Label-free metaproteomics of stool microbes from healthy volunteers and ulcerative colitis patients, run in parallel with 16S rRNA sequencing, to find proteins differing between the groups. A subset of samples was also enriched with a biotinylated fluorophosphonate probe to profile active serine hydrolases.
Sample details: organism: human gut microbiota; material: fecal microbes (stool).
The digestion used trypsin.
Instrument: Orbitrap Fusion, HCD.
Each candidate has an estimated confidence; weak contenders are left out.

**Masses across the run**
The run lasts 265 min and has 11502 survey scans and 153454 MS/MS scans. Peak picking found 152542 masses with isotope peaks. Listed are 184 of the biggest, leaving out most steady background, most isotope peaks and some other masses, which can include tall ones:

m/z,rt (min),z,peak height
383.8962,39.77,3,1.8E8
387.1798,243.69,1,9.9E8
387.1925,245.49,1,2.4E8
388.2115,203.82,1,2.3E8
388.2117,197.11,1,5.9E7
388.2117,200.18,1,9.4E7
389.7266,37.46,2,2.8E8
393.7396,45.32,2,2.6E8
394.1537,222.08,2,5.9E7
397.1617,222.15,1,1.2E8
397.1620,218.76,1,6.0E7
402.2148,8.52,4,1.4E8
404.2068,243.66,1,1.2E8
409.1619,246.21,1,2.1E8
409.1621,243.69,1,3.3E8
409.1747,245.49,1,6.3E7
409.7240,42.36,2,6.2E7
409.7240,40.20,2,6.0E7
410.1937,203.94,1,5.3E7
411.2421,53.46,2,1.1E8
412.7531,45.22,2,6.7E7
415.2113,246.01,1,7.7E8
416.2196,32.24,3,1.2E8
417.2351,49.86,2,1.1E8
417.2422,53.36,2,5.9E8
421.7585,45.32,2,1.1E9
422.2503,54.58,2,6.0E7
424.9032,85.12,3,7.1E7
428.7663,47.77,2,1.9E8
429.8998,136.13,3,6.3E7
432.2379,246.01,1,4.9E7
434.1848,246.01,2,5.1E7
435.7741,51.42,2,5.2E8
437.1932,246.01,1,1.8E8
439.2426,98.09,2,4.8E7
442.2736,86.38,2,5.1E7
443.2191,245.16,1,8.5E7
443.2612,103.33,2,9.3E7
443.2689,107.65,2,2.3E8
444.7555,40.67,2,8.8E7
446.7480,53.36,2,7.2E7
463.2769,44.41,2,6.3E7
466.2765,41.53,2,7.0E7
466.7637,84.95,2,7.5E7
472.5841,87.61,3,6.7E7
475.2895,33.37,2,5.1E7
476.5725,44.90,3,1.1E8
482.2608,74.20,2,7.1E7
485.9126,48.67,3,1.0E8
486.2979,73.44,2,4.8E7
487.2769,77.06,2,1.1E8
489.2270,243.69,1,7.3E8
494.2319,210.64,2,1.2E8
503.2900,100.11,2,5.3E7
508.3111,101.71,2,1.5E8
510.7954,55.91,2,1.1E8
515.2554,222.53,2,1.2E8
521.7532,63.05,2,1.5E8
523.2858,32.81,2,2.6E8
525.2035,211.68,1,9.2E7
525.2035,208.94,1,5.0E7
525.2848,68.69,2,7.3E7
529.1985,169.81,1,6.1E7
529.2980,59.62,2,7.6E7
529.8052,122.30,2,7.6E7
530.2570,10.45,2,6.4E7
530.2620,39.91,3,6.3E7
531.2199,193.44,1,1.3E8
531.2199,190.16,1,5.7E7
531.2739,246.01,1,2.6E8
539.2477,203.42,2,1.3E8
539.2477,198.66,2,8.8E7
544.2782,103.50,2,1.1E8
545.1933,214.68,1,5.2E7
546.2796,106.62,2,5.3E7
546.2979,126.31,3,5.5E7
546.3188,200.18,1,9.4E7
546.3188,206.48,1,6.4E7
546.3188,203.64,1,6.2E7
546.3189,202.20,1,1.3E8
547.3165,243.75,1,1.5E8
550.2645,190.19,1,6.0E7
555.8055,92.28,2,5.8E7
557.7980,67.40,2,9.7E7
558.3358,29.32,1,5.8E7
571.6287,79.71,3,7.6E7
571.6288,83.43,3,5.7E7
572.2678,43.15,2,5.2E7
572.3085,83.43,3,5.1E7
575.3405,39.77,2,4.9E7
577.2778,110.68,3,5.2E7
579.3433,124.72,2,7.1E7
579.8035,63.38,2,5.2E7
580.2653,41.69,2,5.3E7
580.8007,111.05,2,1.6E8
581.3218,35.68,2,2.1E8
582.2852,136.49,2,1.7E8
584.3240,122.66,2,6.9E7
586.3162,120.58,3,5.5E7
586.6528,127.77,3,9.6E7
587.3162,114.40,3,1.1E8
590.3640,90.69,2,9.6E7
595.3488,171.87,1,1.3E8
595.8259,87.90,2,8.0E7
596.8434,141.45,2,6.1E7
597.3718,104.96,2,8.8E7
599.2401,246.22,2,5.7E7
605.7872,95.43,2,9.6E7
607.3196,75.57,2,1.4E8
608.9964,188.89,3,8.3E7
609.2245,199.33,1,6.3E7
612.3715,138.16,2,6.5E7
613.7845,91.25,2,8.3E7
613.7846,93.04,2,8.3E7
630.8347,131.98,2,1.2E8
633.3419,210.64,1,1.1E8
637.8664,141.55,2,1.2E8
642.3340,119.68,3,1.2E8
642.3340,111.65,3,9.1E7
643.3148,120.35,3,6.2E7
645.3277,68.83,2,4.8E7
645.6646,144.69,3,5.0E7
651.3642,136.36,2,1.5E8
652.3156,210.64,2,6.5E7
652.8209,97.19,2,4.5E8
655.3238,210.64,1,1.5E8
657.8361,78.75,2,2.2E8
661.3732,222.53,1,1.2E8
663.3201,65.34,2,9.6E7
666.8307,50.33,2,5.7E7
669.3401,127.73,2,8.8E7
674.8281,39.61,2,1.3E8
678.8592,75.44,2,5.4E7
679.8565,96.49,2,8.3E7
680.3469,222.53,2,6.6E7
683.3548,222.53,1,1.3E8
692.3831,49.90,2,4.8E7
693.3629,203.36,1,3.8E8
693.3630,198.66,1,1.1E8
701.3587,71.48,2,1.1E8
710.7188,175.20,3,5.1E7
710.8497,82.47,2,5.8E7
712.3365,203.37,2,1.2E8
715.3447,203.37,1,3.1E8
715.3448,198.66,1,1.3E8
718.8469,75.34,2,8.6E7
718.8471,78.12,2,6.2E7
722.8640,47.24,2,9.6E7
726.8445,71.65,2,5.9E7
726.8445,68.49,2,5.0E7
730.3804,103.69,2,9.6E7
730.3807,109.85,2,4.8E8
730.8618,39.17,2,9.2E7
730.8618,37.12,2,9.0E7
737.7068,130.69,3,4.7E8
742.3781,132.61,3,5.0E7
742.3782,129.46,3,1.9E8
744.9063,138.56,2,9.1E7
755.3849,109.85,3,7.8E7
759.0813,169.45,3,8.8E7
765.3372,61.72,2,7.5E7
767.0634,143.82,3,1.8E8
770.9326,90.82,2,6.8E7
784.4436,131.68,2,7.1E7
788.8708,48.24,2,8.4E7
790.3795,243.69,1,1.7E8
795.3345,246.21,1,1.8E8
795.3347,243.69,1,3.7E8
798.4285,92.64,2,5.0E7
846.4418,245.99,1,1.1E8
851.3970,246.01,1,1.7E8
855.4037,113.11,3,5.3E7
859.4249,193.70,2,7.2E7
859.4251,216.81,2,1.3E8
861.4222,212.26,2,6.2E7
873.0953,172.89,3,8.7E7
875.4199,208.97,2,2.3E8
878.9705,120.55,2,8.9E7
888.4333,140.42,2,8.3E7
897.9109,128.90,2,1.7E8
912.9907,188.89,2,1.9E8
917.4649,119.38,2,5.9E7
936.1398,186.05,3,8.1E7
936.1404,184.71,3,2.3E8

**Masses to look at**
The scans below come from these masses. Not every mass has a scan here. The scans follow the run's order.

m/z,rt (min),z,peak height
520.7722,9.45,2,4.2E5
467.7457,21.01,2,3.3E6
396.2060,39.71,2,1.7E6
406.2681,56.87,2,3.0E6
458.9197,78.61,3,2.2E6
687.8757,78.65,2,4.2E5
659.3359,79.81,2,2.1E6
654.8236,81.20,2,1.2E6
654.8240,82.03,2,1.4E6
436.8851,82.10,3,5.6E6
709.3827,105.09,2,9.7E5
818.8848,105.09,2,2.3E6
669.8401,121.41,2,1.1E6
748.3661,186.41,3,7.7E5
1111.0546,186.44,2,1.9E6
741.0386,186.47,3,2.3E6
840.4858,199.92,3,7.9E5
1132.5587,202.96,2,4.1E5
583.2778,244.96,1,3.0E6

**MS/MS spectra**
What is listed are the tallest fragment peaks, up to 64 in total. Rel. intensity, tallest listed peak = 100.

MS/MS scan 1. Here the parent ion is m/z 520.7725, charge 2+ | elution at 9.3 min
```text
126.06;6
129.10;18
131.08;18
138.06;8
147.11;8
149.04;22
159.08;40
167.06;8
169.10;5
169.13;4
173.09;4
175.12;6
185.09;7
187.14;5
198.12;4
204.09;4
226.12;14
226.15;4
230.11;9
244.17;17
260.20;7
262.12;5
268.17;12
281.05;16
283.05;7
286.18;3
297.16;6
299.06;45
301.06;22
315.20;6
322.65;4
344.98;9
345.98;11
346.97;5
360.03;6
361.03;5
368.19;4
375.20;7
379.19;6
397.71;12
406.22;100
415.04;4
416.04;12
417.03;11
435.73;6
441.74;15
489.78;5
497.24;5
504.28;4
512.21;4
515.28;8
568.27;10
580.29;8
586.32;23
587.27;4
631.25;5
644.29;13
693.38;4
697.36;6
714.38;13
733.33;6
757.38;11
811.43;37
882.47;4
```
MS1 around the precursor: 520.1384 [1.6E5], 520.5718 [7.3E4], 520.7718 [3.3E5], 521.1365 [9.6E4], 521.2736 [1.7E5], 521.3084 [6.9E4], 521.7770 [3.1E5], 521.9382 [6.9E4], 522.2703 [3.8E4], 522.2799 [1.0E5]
Ion assignments: y1 +K (147.11), y2 +P (244.17), y3 +A (315.20), y5 +AE (515.28), y6 +A (586.32), y7 +Q (714.38), y8 +P (811.43), y8(2+) (406.22), y9 +A (882.47), y9(2+) (441.74), b2 +SA (159.08), b3 +A (230.11), y1-18 (129.10), y2-18 (226.15), y7-17 (697.36), y8-17(2+) (397.71), a2 (131.08), internal AP (169.10), internal PQ-28 (198.12), internal PQ (226.12), internal APQ (297.16), internal AAPQ (368.19), internal PQAAE (497.24), internal PQAAEA (568.27)
Interpretation: SAAPQAAEAPK
Est. probability: 99%

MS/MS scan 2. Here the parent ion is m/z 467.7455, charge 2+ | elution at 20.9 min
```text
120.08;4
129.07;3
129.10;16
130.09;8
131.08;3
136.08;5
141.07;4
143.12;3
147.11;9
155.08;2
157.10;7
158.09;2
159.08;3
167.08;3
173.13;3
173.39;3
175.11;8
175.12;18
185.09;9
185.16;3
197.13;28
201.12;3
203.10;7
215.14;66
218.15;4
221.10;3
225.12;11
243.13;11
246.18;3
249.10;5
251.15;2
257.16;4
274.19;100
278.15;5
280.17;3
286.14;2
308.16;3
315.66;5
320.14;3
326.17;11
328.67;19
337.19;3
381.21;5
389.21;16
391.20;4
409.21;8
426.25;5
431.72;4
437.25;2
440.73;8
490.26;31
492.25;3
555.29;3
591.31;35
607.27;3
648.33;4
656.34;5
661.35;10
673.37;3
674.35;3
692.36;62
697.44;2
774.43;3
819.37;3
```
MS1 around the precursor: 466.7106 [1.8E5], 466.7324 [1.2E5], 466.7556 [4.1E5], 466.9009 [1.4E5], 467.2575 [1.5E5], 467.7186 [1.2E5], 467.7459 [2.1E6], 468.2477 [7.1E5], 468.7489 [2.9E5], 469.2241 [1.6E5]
Ion assignments: y1 +R (175.12), y2 +V (274.19), y3 +D (389.21), y4 +T (490.26), y5 +T (591.31), y6 +T (692.36), b2 +EL (243.13), y1-17 (158.09), y2-17 (257.16), y6-18 (674.35), b2-18 (225.12), b3-18 (326.17), a2 (215.14), internal TT-28 (175.11), internal TT-18 (185.09), internal TT (203.10)
Interpretation: ELTTTDVR
Est. probability: 99%

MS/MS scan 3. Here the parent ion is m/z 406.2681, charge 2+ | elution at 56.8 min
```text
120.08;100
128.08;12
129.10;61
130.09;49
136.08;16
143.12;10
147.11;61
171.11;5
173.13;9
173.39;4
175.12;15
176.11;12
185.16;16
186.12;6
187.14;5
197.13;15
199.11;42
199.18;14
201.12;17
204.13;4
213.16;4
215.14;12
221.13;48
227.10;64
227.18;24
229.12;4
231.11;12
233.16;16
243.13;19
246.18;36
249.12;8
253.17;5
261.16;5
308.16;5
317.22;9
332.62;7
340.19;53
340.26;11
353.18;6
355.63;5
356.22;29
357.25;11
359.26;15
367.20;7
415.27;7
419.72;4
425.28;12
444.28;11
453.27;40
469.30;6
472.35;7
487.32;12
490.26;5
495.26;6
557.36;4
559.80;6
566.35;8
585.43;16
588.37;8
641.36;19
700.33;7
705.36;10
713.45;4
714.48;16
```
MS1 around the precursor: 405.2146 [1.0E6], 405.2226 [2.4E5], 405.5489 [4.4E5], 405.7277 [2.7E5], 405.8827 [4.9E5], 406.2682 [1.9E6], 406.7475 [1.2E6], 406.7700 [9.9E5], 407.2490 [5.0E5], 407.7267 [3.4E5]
Ion assignments: y1 +K (147.11), y2 +V (246.18), y3 +I (359.26), y4 +I (472.35), y5 +I (585.43), y6 +E (714.48), b2 +PE (227.10), b3 +I (340.19), b4 +I (453.27), b5 +I (566.35), y1-18 (129.10), y1-17 (130.09), a2 (199.11), a4 (425.28), internal III (340.26), internal EII (356.22), internal EIII (469.30)
Interpretation: PEIIIVK
Est. probability: 98%

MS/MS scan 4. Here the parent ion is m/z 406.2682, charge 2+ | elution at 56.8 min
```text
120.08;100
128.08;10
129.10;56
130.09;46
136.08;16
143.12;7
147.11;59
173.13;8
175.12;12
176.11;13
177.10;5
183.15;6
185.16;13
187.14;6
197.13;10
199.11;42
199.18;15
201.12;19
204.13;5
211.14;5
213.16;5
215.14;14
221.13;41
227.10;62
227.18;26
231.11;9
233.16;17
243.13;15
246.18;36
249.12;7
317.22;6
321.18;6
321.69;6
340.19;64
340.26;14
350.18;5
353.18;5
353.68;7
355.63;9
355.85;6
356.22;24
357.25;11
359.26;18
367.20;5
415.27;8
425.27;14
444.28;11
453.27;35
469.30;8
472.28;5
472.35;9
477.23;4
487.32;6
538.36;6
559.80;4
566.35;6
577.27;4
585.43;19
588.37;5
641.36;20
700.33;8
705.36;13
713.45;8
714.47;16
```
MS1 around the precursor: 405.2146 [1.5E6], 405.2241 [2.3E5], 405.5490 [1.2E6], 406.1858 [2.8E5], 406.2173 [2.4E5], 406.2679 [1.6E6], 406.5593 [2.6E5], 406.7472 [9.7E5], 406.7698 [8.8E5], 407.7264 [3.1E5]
Same precursor as scan 3 and at about the same time. The peaks in common include scan 3's b4, b5, y1, y2, y3, y4, y5 and y6.
Ion assignments: y1 +K (147.11), y2 +V (246.18), y3 +I (359.26), y4 +I (472.35), y5 +I (585.43), y6 +E (714.47), b2 +PE (227.10), b3 +I (340.19), b4 +I (453.27), b5 +I (566.35), y1-18 (129.10), y1-17 (130.09), a2 (199.11), a4 (425.27), a5 (538.36), internal III (340.26), internal EII (356.22), internal EIII (469.30)
Interpretation: PEIIIVK
Est. probability: 98%

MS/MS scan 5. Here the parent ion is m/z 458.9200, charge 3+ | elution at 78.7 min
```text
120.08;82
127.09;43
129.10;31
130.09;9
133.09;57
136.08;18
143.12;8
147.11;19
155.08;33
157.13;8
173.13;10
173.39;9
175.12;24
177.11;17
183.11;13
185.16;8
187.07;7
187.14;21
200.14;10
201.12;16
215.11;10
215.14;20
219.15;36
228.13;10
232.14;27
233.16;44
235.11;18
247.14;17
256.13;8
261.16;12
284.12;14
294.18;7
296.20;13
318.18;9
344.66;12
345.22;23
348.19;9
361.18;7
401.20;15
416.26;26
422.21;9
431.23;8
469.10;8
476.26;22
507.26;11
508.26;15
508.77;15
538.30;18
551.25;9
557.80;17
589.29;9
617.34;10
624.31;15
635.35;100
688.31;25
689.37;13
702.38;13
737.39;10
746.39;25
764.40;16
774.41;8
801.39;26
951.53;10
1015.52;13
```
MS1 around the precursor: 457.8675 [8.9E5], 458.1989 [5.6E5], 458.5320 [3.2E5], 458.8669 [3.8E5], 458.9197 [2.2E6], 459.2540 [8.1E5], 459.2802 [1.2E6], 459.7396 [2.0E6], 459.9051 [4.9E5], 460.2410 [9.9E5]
Ion assignments: y1 +K (147.11), y3 +M[Oxidation]Q (422.21), y4 +E (551.25), y5 +H (688.31), y5(2+) (344.66), y6 +L (801.39), y6(2+) (401.20), y8 +TL (1015.52), y8(2+) (508.26), y9(2+) +V (557.80), b2 +IF (261.16), y1-18 (129.10), y1-17 (130.09), y5-64 (624.31), y6-64 (737.39), y8-64 (951.53), a2 (233.16), internal FVT (348.19), imm(F) (120.08), y8(2+) 13C (508.77)
Interpretation: IFVTLLHEM[Oxidation]QK
Est. probability: 99%
Probably mixed in: GPEPPFFK, charge 2, m/z 459.74; its peaks: b2 (155.08), b3 (284.12), y2 (294.18), y4 (538.30), y5 (635.35), y6 (764.40)

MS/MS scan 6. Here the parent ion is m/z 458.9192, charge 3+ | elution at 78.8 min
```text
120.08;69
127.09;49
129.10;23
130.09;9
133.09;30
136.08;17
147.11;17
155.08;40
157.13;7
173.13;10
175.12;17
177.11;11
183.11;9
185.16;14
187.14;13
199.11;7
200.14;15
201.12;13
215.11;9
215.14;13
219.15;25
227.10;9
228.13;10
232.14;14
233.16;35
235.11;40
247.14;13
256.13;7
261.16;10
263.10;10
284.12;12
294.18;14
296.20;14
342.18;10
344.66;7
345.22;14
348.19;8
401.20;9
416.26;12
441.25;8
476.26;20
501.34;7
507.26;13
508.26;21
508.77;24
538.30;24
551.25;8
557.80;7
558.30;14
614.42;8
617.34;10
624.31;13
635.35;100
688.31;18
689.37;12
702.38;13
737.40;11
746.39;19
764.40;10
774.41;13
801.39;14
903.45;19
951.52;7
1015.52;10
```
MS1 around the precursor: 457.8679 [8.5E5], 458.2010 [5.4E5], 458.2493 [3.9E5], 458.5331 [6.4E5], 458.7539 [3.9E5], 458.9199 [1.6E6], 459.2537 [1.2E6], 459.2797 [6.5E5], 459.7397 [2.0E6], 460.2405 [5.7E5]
Same precursor as scan 5 and at about the same time. Shared peaks include that scan's y4, y5, y5(2+), y6, y6(2+), y8, y8(2+) and y9(2+).
Ion assignments: y1 +K (147.11), y4 +EM[Oxidation]Q (551.25), y5 +H (688.31), y5(2+) (344.66), y6 +L (801.39), y6(2+) (401.20), y8 +TL (1015.52), y8(2+) (508.26), y9(2+) +V (557.80), b2 +IF (261.16), y1-18 (129.10), y1-17 (130.09), y5-64 (624.31), y6-64 (737.40), y8-64 (951.52), y8-64(2+) (476.26), a2 (233.16), internal FVT (348.19), imm(F) (120.08), y8(2+) 13C (508.77)
Interpretation: IFVTLLHEM[Oxidation]QK
Est. probability: 99%
Probably mixed in: GPEPPFFK, charge 2, m/z 459.74; its peaks: b2 (155.08), b3 (284.12), y2 (294.18), y3 (441.25), y4 (538.30), y5 (635.35), y6 (764.40)

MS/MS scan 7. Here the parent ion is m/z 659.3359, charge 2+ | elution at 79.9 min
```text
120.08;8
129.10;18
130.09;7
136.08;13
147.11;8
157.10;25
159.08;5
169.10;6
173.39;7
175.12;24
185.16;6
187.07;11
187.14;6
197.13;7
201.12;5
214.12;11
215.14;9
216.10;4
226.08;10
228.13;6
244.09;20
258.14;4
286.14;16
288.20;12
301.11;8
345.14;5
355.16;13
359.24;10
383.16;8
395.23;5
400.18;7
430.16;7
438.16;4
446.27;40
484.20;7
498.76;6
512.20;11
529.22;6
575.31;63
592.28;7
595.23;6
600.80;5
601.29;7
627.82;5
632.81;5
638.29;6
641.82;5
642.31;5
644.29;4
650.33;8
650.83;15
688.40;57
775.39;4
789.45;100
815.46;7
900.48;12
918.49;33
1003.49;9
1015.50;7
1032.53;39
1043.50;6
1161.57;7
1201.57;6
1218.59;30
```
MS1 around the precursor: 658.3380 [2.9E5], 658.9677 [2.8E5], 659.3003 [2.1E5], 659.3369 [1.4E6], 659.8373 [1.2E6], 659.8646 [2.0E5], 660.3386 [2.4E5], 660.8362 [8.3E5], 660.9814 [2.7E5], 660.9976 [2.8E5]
Ion assignments: y1 +R (175.12), y2 +L (288.20), y3 +A (359.24), y4 +S (446.27), y5 +E (575.31), y6 +L (688.40), y7 +T (789.45), y7(2+) (395.23), y8 +E (918.49), y9 +N (1032.53), y10 +E (1161.57), y11 +G (1218.59), b2 +VG (157.10), b3 +E (286.14), b4 +N (400.18), b5 +E (529.22), y8-18 (900.48), y9-17 (1015.50), y11-17 (1201.57), y11-18(2+) (600.80), y11-17(2+) (601.29), b4-17 (383.16), b5-17 (512.20), a2 (129.10), a3 (258.14), p-18(2+) (650.33), internal SA (159.08), internal GE (187.07), internal TL-28 (187.14), internal TL-18 (197.13), internal TL (215.14), internal EN-28 (216.10), internal EN-18 (226.08), internal EN (244.09), internal GEN (301.11), internal NET (345.14), internal GENE (430.16)
Interpretation: VGENETLESALR
Est. probability: 99%

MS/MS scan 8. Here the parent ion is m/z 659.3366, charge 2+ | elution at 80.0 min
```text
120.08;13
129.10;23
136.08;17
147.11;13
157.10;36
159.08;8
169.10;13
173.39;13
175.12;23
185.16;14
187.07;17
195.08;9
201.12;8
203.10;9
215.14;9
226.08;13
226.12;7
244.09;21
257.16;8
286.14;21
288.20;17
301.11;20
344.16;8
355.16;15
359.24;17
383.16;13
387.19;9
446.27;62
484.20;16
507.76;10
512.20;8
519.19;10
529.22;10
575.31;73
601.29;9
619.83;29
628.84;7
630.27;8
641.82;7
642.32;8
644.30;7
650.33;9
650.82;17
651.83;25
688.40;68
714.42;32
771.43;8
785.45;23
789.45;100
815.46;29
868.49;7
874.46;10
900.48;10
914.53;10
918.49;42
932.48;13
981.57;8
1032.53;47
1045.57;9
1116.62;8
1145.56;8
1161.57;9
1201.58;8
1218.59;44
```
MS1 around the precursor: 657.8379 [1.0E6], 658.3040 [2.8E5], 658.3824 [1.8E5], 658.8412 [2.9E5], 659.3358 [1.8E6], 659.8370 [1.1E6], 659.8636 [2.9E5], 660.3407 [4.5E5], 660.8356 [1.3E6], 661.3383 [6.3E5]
The same precursor as scan 7 and at about the same time. Shared peaks include that scan's y4, y5, y6, y7, y8, y9, y10 and y11.
Ion assignments: y1 +R (175.12), y2 +L (288.20), y3 +A (359.24), y4 +S (446.27), y5 +E (575.31), y6 +L (688.40), y7 +T (789.45), y8 +E (918.49), y9 +N (1032.53), y10 +E (1161.57), y11 +G (1218.59), b2 +VG (157.10), b3 +E (286.14), b5 +NE (529.22), b6 +T (630.27), y7-18 (771.43), y8-18 (900.48), y9-18(2+) (507.76), y11-17(2+) (601.29), b4-17 (383.16), b5-17 (512.20), a2 (129.10), p-18(2+) (650.33), p-17(2+) (650.82), internal SA (159.08), internal GE (187.07), internal TL (215.14), internal EN-18 (226.08), internal EN (244.09), internal GEN (301.11)
Interpretation: VGENETLESALR
Est. probability: 99%

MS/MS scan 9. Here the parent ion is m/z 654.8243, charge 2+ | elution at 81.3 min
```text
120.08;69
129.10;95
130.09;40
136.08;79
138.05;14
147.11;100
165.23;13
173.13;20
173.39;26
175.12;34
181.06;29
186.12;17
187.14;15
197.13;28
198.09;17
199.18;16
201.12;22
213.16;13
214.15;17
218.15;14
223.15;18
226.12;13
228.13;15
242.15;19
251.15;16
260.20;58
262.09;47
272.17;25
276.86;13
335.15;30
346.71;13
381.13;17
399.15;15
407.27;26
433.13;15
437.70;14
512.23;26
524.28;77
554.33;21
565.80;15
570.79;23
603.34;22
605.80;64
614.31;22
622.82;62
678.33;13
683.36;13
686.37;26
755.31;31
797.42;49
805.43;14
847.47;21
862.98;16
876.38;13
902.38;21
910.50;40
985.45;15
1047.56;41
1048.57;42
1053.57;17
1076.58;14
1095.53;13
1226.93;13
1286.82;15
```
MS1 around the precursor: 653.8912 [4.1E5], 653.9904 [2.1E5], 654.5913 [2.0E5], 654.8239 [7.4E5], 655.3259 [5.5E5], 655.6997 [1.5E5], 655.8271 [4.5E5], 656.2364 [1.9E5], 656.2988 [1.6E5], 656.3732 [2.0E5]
Ion assignments: y1 +K (147.11), y2 +L (260.20), y3 +F (407.27), y4 +F (554.33), y6 +NE (797.42), y7 +I (910.50), y8 +H (1047.56), y8(2+) (524.28), b2 +NM[Oxidation] (262.09), b3 +H (399.15), b4 +I (512.23), b6 +NE (755.31), b7 +F (902.38), y1-18 (129.10), y1-17 (130.09), b2-64 (198.09), b3-64 (335.15), b3-18 (381.13), b8-64 (985.45), p-64(2+) (622.82), imm(F) (120.08), y8 13C (1048.57)
Interpretation: NM[Oxidation]HINEFFLK
Est. probability: 99%

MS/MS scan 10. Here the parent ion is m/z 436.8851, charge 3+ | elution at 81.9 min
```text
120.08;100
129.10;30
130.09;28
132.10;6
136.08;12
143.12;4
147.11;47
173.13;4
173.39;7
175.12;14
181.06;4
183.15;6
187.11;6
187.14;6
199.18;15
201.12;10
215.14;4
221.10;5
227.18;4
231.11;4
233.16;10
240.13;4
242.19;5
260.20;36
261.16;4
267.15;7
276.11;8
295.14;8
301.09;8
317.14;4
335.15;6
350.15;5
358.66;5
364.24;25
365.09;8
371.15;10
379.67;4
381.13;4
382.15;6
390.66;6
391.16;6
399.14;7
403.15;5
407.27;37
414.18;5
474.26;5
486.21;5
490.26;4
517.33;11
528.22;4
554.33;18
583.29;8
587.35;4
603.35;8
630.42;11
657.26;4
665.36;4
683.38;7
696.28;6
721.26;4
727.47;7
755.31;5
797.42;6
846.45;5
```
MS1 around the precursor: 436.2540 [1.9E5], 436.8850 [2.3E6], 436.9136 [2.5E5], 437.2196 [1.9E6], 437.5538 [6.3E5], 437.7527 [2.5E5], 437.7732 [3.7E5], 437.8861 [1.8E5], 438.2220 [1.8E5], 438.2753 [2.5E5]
The same neutral mass as scan 9, in a different charge state. The peaks in common include scan 9's b3, b6, y1, y2, y3, y4 and y6.
Ion assignments: y1 +K (147.11), y2 +L (260.20), y3 +F (407.27), y4 +F (554.33), y5 +E (683.38), y6 +N (797.42), b3 +NM[Oxidation]H (399.14), b6 +INE (755.31), y1-18 (129.10), y1-17 (130.09), y2-18 (242.19), y5-18 (665.36), b3-64 (335.15), b3-18 (381.13), a3 (371.15), internal FL-28 (233.16), internal FL (261.16), internal FF-28 (267.15), internal FF (295.14), internal NEF (391.16), imm(F) (120.08)
Interpretation: NM[Oxidation]HINEFFLK
Est. probability: 99%

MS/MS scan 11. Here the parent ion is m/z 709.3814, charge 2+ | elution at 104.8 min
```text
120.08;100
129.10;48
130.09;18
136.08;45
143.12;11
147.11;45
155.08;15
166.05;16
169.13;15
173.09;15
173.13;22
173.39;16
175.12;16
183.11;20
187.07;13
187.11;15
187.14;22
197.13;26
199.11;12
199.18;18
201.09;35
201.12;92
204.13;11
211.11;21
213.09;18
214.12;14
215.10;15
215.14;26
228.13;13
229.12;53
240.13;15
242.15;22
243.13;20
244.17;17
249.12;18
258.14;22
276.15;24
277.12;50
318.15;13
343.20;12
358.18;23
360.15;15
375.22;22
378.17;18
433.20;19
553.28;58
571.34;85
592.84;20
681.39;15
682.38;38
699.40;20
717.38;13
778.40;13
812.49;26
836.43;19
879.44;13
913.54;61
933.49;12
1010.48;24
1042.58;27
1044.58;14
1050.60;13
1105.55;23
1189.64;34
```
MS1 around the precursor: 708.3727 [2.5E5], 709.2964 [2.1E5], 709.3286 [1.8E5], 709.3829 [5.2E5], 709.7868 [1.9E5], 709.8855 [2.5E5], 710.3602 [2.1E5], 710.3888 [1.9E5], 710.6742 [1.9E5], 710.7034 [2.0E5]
Ion assignments: y1 +K (147.11), y2 +E (276.15), y3 +V (375.22), y5 +PV (571.34), y6 +Q (699.40), y7 +L (812.49), y8 +T (913.54), y9 +E (1042.58), y10 +F (1189.64), b2 +EV (229.12), y1-18 (129.10), y1-17 (130.09), y2-18 (258.14), y6-18 (681.39), y6-17 (682.38), b2-18 (211.11), b3-18 (358.18), a2 (201.12), internal PV-28 (169.13), internal TL-28 (187.14), internal PV (197.13), internal TL (215.14), internal LQ (242.15), internal FE-28 (249.12), internal FE (277.12), internal TLQ (343.20), internal FET-18 (360.15), internal FET (378.17), imm(F) (120.08)
Interpretation: EVFETLQPVVEK
Est. probability: 99%

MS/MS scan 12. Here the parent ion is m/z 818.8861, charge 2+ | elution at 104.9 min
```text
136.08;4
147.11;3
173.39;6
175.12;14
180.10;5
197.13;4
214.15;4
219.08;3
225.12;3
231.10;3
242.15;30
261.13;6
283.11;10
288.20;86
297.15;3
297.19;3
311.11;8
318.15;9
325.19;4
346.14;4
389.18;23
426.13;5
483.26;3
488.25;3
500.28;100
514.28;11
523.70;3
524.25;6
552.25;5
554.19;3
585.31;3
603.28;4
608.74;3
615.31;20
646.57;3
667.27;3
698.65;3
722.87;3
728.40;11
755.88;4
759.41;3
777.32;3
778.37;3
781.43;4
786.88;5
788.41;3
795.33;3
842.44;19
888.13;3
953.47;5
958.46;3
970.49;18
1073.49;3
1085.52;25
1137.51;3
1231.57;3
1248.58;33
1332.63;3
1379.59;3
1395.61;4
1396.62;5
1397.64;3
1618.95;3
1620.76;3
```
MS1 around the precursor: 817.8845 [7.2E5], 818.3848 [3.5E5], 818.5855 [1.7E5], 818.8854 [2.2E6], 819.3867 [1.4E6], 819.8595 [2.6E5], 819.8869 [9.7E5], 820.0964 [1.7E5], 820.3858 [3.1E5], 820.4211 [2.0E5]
Ion assignments: y1 +R (175.12), y2 +I (288.20), y4 +PD (500.28), y8 (970.49), y9 +D (1085.52), y10 +Y (1248.58), y11 +M[Oxidation] (1395.61), b3 +AGI (242.15), b4 +M[Oxidation] (389.18), b5 +Y (552.25), b6 +D (667.27), y4-17 (483.26), y8-17 (953.47), b4-64 (325.19), b5-64 (488.25), b6-64 (603.28), b10-64 (1073.49), a3 (214.15), a5 (524.25), p-64(2+) (786.88), internal IM[Oxidation] (261.13), internal M[Oxidation]Y-28 (283.11), internal M[Oxidation]Y (311.11), internal GIM[Oxidation] (318.15), internal M[Oxidation]YD (426.13), imm(Y) (136.08), y11 13C (1396.62)
Interpretation: AGIM[Oxidation]YDENLNPDIR
Est. probability: 99%

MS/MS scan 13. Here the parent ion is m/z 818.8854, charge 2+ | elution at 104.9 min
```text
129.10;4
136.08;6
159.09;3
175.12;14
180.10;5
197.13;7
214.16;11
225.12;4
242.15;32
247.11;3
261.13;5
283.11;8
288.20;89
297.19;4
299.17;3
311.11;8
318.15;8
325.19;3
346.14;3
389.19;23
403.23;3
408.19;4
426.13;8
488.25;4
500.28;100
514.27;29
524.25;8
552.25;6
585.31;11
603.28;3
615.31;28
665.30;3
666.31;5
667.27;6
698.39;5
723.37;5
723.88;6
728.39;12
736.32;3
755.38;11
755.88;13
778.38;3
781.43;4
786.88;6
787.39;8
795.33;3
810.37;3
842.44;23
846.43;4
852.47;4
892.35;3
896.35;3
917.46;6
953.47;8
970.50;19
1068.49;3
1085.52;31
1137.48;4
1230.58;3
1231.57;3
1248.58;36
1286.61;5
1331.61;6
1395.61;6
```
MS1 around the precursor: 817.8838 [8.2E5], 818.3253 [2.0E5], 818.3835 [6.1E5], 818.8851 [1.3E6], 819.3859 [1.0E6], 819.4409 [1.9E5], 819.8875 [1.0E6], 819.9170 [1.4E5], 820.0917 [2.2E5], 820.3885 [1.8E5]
Same precursor as scan 12 and at about the same time. Recurring here: scan 12's b6, y1, y2, y4, y8, y9, y10 and y11.
Ion assignments: y1 +R (175.12), y2 +I (288.20), y3 +D (403.23), y4 +P (500.28), y8 (970.50), y9 +D (1085.52), y10 +Y (1248.58), y11 +M[Oxidation] (1395.61), b3 +AGI (242.15), b4 +M[Oxidation] (389.19), b5 +Y (552.25), b6 +D (667.27), b10 (1137.48), y8-17 (953.47), y9-17 (1068.49), y10-18 (1230.58), y10-17 (1231.57), y11-64 (1331.61), b4-64 (325.19), b5-64 (488.25), b6-64 (603.28), b8-18 (892.35), a3 (214.16), a5 (524.25), p-64(2+) (786.88), p-17(2+) (810.37), internal IM[Oxidation] (261.13), internal M[Oxidation]Y-28 (283.11), internal M[Oxidation]Y (311.11), internal GIM[Oxidation] (318.15), internal M[Oxidation]YD (426.13), imm(Y) (136.08), p-64(2+) 13C (787.39)
Interpretation: AGIM[Oxidation]YDENLNPDIR
Est. probability: 99%

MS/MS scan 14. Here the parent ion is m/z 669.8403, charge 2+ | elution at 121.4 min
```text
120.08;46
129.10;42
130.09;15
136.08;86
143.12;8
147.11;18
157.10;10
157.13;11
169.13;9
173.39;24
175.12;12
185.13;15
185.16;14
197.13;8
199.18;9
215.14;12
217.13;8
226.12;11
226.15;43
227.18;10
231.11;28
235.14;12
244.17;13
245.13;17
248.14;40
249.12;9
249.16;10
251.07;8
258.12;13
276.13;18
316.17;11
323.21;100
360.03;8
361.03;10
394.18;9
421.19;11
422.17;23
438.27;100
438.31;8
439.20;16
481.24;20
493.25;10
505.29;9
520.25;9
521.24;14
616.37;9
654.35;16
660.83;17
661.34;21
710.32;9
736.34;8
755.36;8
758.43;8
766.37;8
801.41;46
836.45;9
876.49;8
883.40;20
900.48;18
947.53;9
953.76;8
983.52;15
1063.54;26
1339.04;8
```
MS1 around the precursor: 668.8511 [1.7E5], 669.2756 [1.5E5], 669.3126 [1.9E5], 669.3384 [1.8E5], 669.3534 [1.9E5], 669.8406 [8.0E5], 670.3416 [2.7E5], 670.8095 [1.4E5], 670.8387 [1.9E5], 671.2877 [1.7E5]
Ion assignments: y2 +KP (244.17), y4 +PP (438.27), y6 +SE (654.35), y7 +F (801.41), y8 +V (900.48), y9 +Y (1063.54), b2 +QF (276.13), b3 +Y (439.20), y2-18 (226.15), y3-18 (323.21), b2-18 (258.12), b3-18 (421.19), b3-17 (422.17), b4-18 (520.25), b4-17 (521.24), b7-18 (883.40), a2 (248.14), p-18(2+) (660.83), imm(F) (120.08), imm(Y) (136.08), p-18(2+) 13C (661.34)
Interpretation: QFYVFSEPPKP
Est. probability: 99%

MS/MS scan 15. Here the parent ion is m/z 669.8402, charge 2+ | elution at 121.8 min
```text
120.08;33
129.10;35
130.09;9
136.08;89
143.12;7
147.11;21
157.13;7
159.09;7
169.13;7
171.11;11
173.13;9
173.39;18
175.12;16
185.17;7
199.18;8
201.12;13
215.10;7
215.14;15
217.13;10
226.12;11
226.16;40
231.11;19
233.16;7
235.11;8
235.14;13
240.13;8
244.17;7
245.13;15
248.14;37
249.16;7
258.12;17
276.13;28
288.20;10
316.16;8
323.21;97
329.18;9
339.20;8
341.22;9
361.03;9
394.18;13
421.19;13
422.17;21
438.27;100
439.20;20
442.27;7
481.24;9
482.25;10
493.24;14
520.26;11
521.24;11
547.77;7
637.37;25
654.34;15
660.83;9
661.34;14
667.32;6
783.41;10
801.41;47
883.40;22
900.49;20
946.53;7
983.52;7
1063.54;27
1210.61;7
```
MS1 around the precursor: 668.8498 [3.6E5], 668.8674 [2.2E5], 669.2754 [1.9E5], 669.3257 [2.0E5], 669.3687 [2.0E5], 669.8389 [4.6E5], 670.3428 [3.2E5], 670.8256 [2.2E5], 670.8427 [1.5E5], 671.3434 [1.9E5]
The same precursor as scan 14 and at about the same time. The peaks in common include that scan's b2, b3, y2, y4, y6, y7, y8 and y9.
Ion assignments: y2 +KP (244.17), y3 +P (341.22), y4 +P (438.27), y6 +SE (654.34), y7 +F (801.41), y8 +V (900.49), y9 +Y (1063.54), y10 +F (1210.61), b2 +QF (276.13), b3 +Y (439.20), y2-18 (226.16), y3-18 (323.21), y7-18 (783.41), b2-18 (258.12), b3-18 (421.19), b3-17 (422.17), b4-18 (520.26), b4-17 (521.24), b5-18 (667.32), b7-18 (883.40), a2 (248.14), p-18(2+) (660.83), internal FS (235.11), imm(F) (120.08), imm(Y) (136.08), p-18(2+) 13C (661.34)
Interpretation: QFYVFSEPPKP
Est. probability: 99%

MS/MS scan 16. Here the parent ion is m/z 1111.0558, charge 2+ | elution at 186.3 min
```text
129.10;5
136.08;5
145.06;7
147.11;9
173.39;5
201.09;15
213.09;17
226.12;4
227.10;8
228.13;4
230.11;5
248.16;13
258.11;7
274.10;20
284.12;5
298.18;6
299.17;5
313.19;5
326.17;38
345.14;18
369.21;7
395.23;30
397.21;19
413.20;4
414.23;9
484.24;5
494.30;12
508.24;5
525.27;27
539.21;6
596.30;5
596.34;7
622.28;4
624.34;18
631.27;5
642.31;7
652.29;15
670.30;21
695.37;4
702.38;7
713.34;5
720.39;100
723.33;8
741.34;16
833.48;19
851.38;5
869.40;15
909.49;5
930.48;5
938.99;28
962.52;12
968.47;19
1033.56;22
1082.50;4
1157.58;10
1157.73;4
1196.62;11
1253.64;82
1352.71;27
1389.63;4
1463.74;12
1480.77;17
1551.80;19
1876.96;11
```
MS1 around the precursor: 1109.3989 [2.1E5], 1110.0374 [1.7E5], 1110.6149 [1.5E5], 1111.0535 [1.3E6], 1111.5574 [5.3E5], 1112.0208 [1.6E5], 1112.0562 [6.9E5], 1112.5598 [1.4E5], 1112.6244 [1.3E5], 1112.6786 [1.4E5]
Ion assignments: y1 +K (147.11), y2 +T (248.16), y3 +F (395.23), y4 +V (494.30), y6 +PE (720.39), y7 +L (833.48), y8 +E (962.52), y9 +A (1033.56), y10 +Y (1196.62), y11 +G (1253.64), y12 +V (1352.71), y13 +Q (1480.77), y14 +A (1551.80), y17 +PDL (1876.96), y17(2+) (938.99), b2 +SG (145.06), b3 +E (274.10), b4 +A (345.14), b7 +PDL (670.30), b8 +A (741.34), b9 +Q (869.40), b10 +V (968.47), y1-18 (129.10), y6-18 (702.38), y13-17 (1463.74), y17-17(2+) (930.48), b6-18 (539.21), b7-18 (652.29), b8-18 (723.33), b9-18 (851.38), a7 (642.31), a8 (713.34), internal EA (201.09), internal PD (213.09), internal PE (227.10), internal QV (228.13), internal GEA (258.11), internal APD (284.12), internal AQV (299.17), internal LAQ (313.19), internal PDL (326.17), internal APDL (397.21), internal PDLAQ (525.27), internal PDLAQV (624.34), imm(Y) (136.08)
Interpretation: SGEAPDLAQVGYAELPEVFTK
Est. probability: 99%

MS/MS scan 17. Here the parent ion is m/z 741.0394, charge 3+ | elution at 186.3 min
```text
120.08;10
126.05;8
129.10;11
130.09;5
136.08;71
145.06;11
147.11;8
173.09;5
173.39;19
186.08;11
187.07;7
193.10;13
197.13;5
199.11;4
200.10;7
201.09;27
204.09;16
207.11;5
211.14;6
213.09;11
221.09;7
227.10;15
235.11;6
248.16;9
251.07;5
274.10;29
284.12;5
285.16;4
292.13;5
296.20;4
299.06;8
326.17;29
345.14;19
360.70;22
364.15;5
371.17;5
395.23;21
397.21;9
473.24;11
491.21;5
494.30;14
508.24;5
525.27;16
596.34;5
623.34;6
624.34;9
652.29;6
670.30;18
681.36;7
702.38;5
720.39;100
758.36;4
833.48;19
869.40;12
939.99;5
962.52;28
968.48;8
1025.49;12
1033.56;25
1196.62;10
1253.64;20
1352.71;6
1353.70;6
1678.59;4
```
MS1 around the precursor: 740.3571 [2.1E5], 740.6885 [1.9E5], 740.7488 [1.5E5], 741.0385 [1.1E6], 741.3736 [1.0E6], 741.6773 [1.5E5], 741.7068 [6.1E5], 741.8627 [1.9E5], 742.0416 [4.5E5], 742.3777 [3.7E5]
The same neutral mass as scan 16, at another charge and at about the same time. Shared peaks include scan 16's y4, y6, y7, y8, y9, y10, y11 and y12.
Ion assignments: y1 +K (147.11), y2 +T (248.16), y3 +F (395.23), y4 +V (494.30), y5 +E (623.34), y6 +P (720.39), y6(2+) (360.70), y7 +L (833.48), y8 +E (962.52), y9 +A (1033.56), y10 +Y (1196.62), y11 +G (1253.64), y12 +V (1352.71), b2 +SG (145.06), b3 +E (274.10), b4 +A (345.14), b7 +PDL (670.30), b9 +AQ (869.40), b10 +V (968.48), b11 +G (1025.49), y1-18 (129.10), y1-17 (130.09), y6-18 (702.38), b7-18 (652.29), internal EA-28 (173.09), internal GE (187.07), internal GY-28 (193.10), internal PE-28 (199.11), internal AQ (200.10), internal EA (201.09), internal YA-28 (207.11), internal LP (211.14), internal PD (213.09), internal GY (221.09), internal PE (227.10), internal YA (235.11), internal APD (284.12), internal QVG (285.16), internal GYA (292.13), internal PDL (326.17), internal YAE (364.15), internal APDL (397.21), internal PEVF (473.24), internal PDLAQ (525.27), internal PDLAQV (624.34), imm(F) (120.08), imm(Y) (136.08)
Interpretation: SGEAPDLAQVGYAELPEVFTK
Est. probability: 99%

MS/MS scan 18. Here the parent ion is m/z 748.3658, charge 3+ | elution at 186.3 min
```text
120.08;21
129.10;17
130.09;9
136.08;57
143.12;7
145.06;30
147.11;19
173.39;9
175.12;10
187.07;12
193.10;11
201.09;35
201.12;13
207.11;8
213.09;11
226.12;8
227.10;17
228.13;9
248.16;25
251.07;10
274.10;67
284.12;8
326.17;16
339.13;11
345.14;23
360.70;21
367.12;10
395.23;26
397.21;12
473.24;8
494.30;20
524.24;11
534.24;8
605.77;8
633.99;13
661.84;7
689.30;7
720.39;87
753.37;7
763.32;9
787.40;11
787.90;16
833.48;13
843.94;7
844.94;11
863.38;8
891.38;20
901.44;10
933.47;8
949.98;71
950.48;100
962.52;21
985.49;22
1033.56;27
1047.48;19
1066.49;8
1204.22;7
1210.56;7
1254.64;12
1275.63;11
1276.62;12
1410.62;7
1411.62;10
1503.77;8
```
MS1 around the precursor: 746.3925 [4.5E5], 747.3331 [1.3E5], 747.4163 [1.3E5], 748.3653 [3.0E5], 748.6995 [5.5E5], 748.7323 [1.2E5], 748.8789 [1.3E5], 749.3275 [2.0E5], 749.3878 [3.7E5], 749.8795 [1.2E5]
Ion assignments: no ion series assigned
Interpretation: not identified

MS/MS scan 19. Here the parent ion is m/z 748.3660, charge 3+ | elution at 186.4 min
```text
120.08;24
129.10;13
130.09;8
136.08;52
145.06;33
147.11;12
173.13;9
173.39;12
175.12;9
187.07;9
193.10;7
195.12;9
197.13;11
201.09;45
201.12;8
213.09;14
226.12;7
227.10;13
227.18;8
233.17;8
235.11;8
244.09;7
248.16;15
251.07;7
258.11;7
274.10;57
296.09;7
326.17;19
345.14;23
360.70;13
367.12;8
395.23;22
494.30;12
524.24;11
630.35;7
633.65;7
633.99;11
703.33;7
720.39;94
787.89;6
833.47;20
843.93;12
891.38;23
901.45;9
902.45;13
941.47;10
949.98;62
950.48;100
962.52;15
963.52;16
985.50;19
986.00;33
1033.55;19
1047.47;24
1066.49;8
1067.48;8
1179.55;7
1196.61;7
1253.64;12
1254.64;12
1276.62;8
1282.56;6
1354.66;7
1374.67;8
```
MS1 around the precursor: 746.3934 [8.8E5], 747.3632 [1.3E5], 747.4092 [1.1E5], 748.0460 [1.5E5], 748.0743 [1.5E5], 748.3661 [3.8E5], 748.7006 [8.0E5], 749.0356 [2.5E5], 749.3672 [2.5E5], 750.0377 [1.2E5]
Compared with scan 16, this peptide measures about 21.98 Da heavier. Recurring here: that scan's y3, y4, y6, y7, y8, y9, y10 and y11. Moved by the same mass, divided by the ion's charge: scan 16's b9 to 891.38, y17(2+) to 949.98.
Ion assignments: y1 +K (147.11), y2 +T (248.16), y3 +F (395.23), y4 +V (494.30), y6 +PE (720.39), y6(2+) (360.70), y7 +L (833.47), y8 +E (962.52), y9 +A (1033.55), y10 +Y (1196.61), y11 +G (1253.64), y16(2+) (901.45), y17(2+) +P (949.98), y18(2+) +A (985.50), b2 +SG (145.06), b3 +E (274.10), b4 +A (345.14), b9 (891.38), b11 +VG (1047.47), y1-18 (129.10), y1-17 (130.09), y17-17(2+) (941.47), internal GE (187.07), internal EA (201.09), internal PE (227.10), internal YA (235.11), internal GEA (258.11), internal PEV (326.17), imm(F) (120.08), imm(Y) (136.08), y17(2+) 13C (950.48), y8 13C (963.52), y18(2+) 13C (986.00), y11 13C (1254.64)
Interpretation: SGEAPDLAQVGYAELPEVFTK plus a sodium ion in place of a proton (+21.982 Da), site not determined
Est. probability: 90%

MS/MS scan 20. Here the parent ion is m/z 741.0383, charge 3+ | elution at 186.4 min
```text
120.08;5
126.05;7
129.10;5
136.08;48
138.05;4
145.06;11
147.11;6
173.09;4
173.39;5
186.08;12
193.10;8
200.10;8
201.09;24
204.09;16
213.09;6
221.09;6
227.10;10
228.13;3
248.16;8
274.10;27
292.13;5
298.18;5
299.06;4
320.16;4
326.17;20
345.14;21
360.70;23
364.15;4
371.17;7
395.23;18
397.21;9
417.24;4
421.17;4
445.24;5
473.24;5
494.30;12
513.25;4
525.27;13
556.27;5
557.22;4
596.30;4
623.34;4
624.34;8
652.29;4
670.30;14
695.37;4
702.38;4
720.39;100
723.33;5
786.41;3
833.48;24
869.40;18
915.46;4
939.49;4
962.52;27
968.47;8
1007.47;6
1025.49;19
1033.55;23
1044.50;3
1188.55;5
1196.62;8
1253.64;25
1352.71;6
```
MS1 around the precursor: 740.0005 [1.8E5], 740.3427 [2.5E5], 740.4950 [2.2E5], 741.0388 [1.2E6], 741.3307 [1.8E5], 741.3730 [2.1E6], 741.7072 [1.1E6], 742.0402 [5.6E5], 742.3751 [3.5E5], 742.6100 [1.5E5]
Same precursor as scan 17 and at about the same time. Shared peaks include that scan's y6, y6(2+), y7, y8, y9, y10, y11 and y12.
Ion assignments: y1 +K (147.11), y2 +T (248.16), y3 +F (395.23), y4 +V (494.30), y5 +E (623.34), y6 +P (720.39), y6(2+) (360.70), y7 +L (833.48), y7(2+) (417.24), y8 +E (962.52), y9 +A (1033.55), y10 +Y (1196.62), y11 +G (1253.64), y12 +V (1352.71), b2 +SG (145.06), b3 +E (274.10), b4 +A (345.14), b6 +PD (557.22), b7 +L (670.30), b9 +AQ (869.40), b10 +V (968.47), b11 +G (1025.49), b12 +Y (1188.55), y1-18 (129.10), y6-18 (702.38), b7-18 (652.29), b8-18 (723.33), b11-18 (1007.47), internal EA-28 (173.09), internal GY-28 (193.10), internal AQ (200.10), internal EA (201.09), internal PD (213.09), internal GY (221.09), internal PE (227.10), internal QV (228.13), internal GYA (292.13), internal VGY (320.16), internal PDL (326.17), internal YAE (364.15), internal APDL (397.21), internal GYAE (421.17), internal PEVF (473.24), internal PDLAQ (525.27), internal PDLAQV (624.34), imm(F) (120.08), imm(Y) (136.08)
Interpretation: SGEAPDLAQVGYAELPEVFTK
Est. probability: 99%

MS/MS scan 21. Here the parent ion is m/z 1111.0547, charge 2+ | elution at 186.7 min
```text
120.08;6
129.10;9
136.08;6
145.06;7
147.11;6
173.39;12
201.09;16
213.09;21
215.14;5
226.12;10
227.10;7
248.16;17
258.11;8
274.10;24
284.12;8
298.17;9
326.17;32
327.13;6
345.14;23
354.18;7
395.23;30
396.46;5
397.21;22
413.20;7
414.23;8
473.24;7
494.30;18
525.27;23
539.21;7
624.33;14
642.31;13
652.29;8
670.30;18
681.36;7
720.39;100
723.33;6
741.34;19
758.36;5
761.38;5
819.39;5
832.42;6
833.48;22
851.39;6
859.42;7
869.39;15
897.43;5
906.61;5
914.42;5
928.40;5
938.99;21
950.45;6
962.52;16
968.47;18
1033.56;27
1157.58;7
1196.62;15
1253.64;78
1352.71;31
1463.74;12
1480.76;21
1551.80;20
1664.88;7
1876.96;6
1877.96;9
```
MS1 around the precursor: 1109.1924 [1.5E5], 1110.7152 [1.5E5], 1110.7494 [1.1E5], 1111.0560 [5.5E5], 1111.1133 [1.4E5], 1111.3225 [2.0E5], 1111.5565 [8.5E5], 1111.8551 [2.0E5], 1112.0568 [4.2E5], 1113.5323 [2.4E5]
The same neutral mass as scan 17, in a different charge state and at about the same time. Recurring here: that scan's y4, y6, y7, y8, y9, y10, y11 and y12.
Ion assignments: y1 +K (147.11), y2 +T (248.16), y3 +F (395.23), y4 +V (494.30), y6 +PE (720.39), y7 +L (833.48), y8 +E (962.52), y9 +A (1033.56), y10 +Y (1196.62), y11 +G (1253.64), y12 +V (1352.71), y13 +Q (1480.76), y14 +A (1551.80), y15 +L (1664.88), y17 +PD (1876.96), y17(2+) (938.99), b2 +SG (145.06), b3 +E (274.10), b4 +A (345.14), b7 +PDL (670.30), b8 +A (741.34), b9 +Q (869.39), b10 +V (968.47), y1-18 (129.10), y13-17 (1463.74), b4-18 (327.13), b6-18 (539.21), b7-18 (652.29), b8-18 (723.33), b9-18 (851.39), b10-18 (950.45), a7 (642.31), internal EA (201.09), internal PD (213.09), internal PE (227.10), internal GEA (258.11), internal APD (284.12), internal PDL (326.17), internal APDL (397.21), internal PEVF (473.24), internal PDLAQ (525.27), internal PDLAQV (624.33), imm(F) (120.08), imm(Y) (136.08), y17 13C (1877.96)
Interpretation: SGEAPDLAQVGYAELPEVFTK
Est. probability: 99%

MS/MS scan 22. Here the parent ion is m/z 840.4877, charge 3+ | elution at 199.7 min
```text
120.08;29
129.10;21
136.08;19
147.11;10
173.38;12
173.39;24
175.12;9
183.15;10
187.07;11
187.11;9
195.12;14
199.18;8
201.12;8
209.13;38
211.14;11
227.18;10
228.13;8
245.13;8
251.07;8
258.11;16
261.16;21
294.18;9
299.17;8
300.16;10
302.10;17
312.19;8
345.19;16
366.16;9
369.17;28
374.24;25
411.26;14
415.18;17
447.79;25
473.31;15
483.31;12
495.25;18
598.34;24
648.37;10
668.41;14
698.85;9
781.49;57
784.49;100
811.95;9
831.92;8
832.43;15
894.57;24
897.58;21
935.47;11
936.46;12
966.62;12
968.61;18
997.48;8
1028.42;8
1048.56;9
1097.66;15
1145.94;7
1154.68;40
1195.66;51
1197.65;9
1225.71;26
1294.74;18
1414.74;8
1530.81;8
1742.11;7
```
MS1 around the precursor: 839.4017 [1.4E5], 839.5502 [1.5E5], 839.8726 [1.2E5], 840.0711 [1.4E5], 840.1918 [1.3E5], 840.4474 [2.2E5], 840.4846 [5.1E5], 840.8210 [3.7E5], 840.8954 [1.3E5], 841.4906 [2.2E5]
Ion assignments: y1 +K (147.11), y2 +N (261.16), y3 +L (374.24), y4 +V (473.31), y7 +PTL (784.49), y8 +L (897.58), y9 +A (968.61), y10 +E (1097.66), y11 +G (1154.68), y12 +A (1225.71), b3 +TSR (345.19), b6 +PLL (668.41), b7 +I (781.49), b8 +I (894.57), b8(2+) (447.79), b9(2+) +A (483.31), b11 +DD (1195.66), b11(2+) (598.34), b12 +V (1294.74), b16(2+) (811.95), y1-18 (129.10), internal PL-28 (183.15), internal AD (187.07), internal LL-28 (199.18), internal PL (211.14), internal LL (227.18), internal LN (228.13), internal AGE (258.11), internal LPT-18 (294.18), internal IAD (300.16), internal ADD (302.10), internal LPT (312.19), internal PTLV (411.26), internal IADD (415.18)
Interpretation: TSRPLLIIADDVAGEALPTLVLNK
Est. probability: 99%

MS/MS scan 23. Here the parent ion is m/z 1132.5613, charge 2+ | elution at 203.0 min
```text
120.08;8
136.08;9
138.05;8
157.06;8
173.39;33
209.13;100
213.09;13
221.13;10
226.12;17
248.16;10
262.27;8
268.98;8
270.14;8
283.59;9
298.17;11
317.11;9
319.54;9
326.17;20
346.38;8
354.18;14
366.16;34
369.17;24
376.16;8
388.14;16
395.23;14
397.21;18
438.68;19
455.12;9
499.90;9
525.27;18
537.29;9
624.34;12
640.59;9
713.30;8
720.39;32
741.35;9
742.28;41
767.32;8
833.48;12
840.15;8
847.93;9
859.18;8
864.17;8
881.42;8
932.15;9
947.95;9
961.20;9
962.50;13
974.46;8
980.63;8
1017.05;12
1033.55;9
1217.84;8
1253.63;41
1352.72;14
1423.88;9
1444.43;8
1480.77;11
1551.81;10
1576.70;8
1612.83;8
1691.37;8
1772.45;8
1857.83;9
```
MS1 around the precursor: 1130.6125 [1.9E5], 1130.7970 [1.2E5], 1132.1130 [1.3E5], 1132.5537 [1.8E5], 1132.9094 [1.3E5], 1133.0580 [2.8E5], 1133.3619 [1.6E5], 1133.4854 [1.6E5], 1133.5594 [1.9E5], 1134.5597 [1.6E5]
Compared with scan 16, the neutral mass is about 43.01 Da heavier. Recurring here: that scan's y6, y7, y8, y9, y11, y12, y13 and y14. Shifted by that mass: scan 16's b3 to 317.11, b4 to 388.14, b7 to 713.30.
Ion assignments: y2 +TK (248.16), y3 +F (395.23), y6 +PEV (720.39), y7 +L (833.48), y8 +E (962.50), y9 +A (1033.55), y11 +GY (1253.63), y12 +V (1352.72), y13 +Q (1480.77), y14 +A (1551.81), b3 +[Carbamyl]-SGE (317.11), b4 +A (388.14), b7 +PDL (713.30), internal PDL (326.17), internal APDL (397.21), internal PDLAQ (525.27), imm(F) (120.08), imm(Y) (136.08)
Interpretation: [Carbamyl]-SGEAPDLAQVGYAELPEVFTK
Est. probability: 85%
Next best: none of these [15%]

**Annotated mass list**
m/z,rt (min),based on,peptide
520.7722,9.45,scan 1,SAAPQAAEAPK
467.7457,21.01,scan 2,ELTTTDVR
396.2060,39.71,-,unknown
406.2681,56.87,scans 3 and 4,PEIIIVK
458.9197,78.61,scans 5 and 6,IFVTLLHEM[Oxidation]QK
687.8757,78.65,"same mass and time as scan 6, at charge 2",IFVTLLHEM[Oxidation]QK
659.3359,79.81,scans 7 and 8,VGENETLESALR
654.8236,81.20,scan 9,NM[Oxidation]HINEFFLK
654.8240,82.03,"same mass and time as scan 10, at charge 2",NM[Oxidation]HINEFFLK
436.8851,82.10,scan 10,NM[Oxidation]HINEFFLK
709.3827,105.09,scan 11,EVFETLQPVVEK
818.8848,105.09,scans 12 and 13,AGIM[Oxidation]YDENLNPDIR
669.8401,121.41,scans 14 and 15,QFYVFSEPPKP
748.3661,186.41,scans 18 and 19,SGEAPDLAQVGYAELPEVFTK + a sodium ion in place of a proton (+21.982 Da) (site open)
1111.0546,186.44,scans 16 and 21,SGEAPDLAQVGYAELPEVFTK
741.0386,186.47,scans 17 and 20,SGEAPDLAQVGYAELPEVFTK
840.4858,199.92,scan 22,TSRPLLIIADDVAGEALPTLVLNK
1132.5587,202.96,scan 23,[Carbamyl]-SGEAPDLAQVGYAELPEVFTK
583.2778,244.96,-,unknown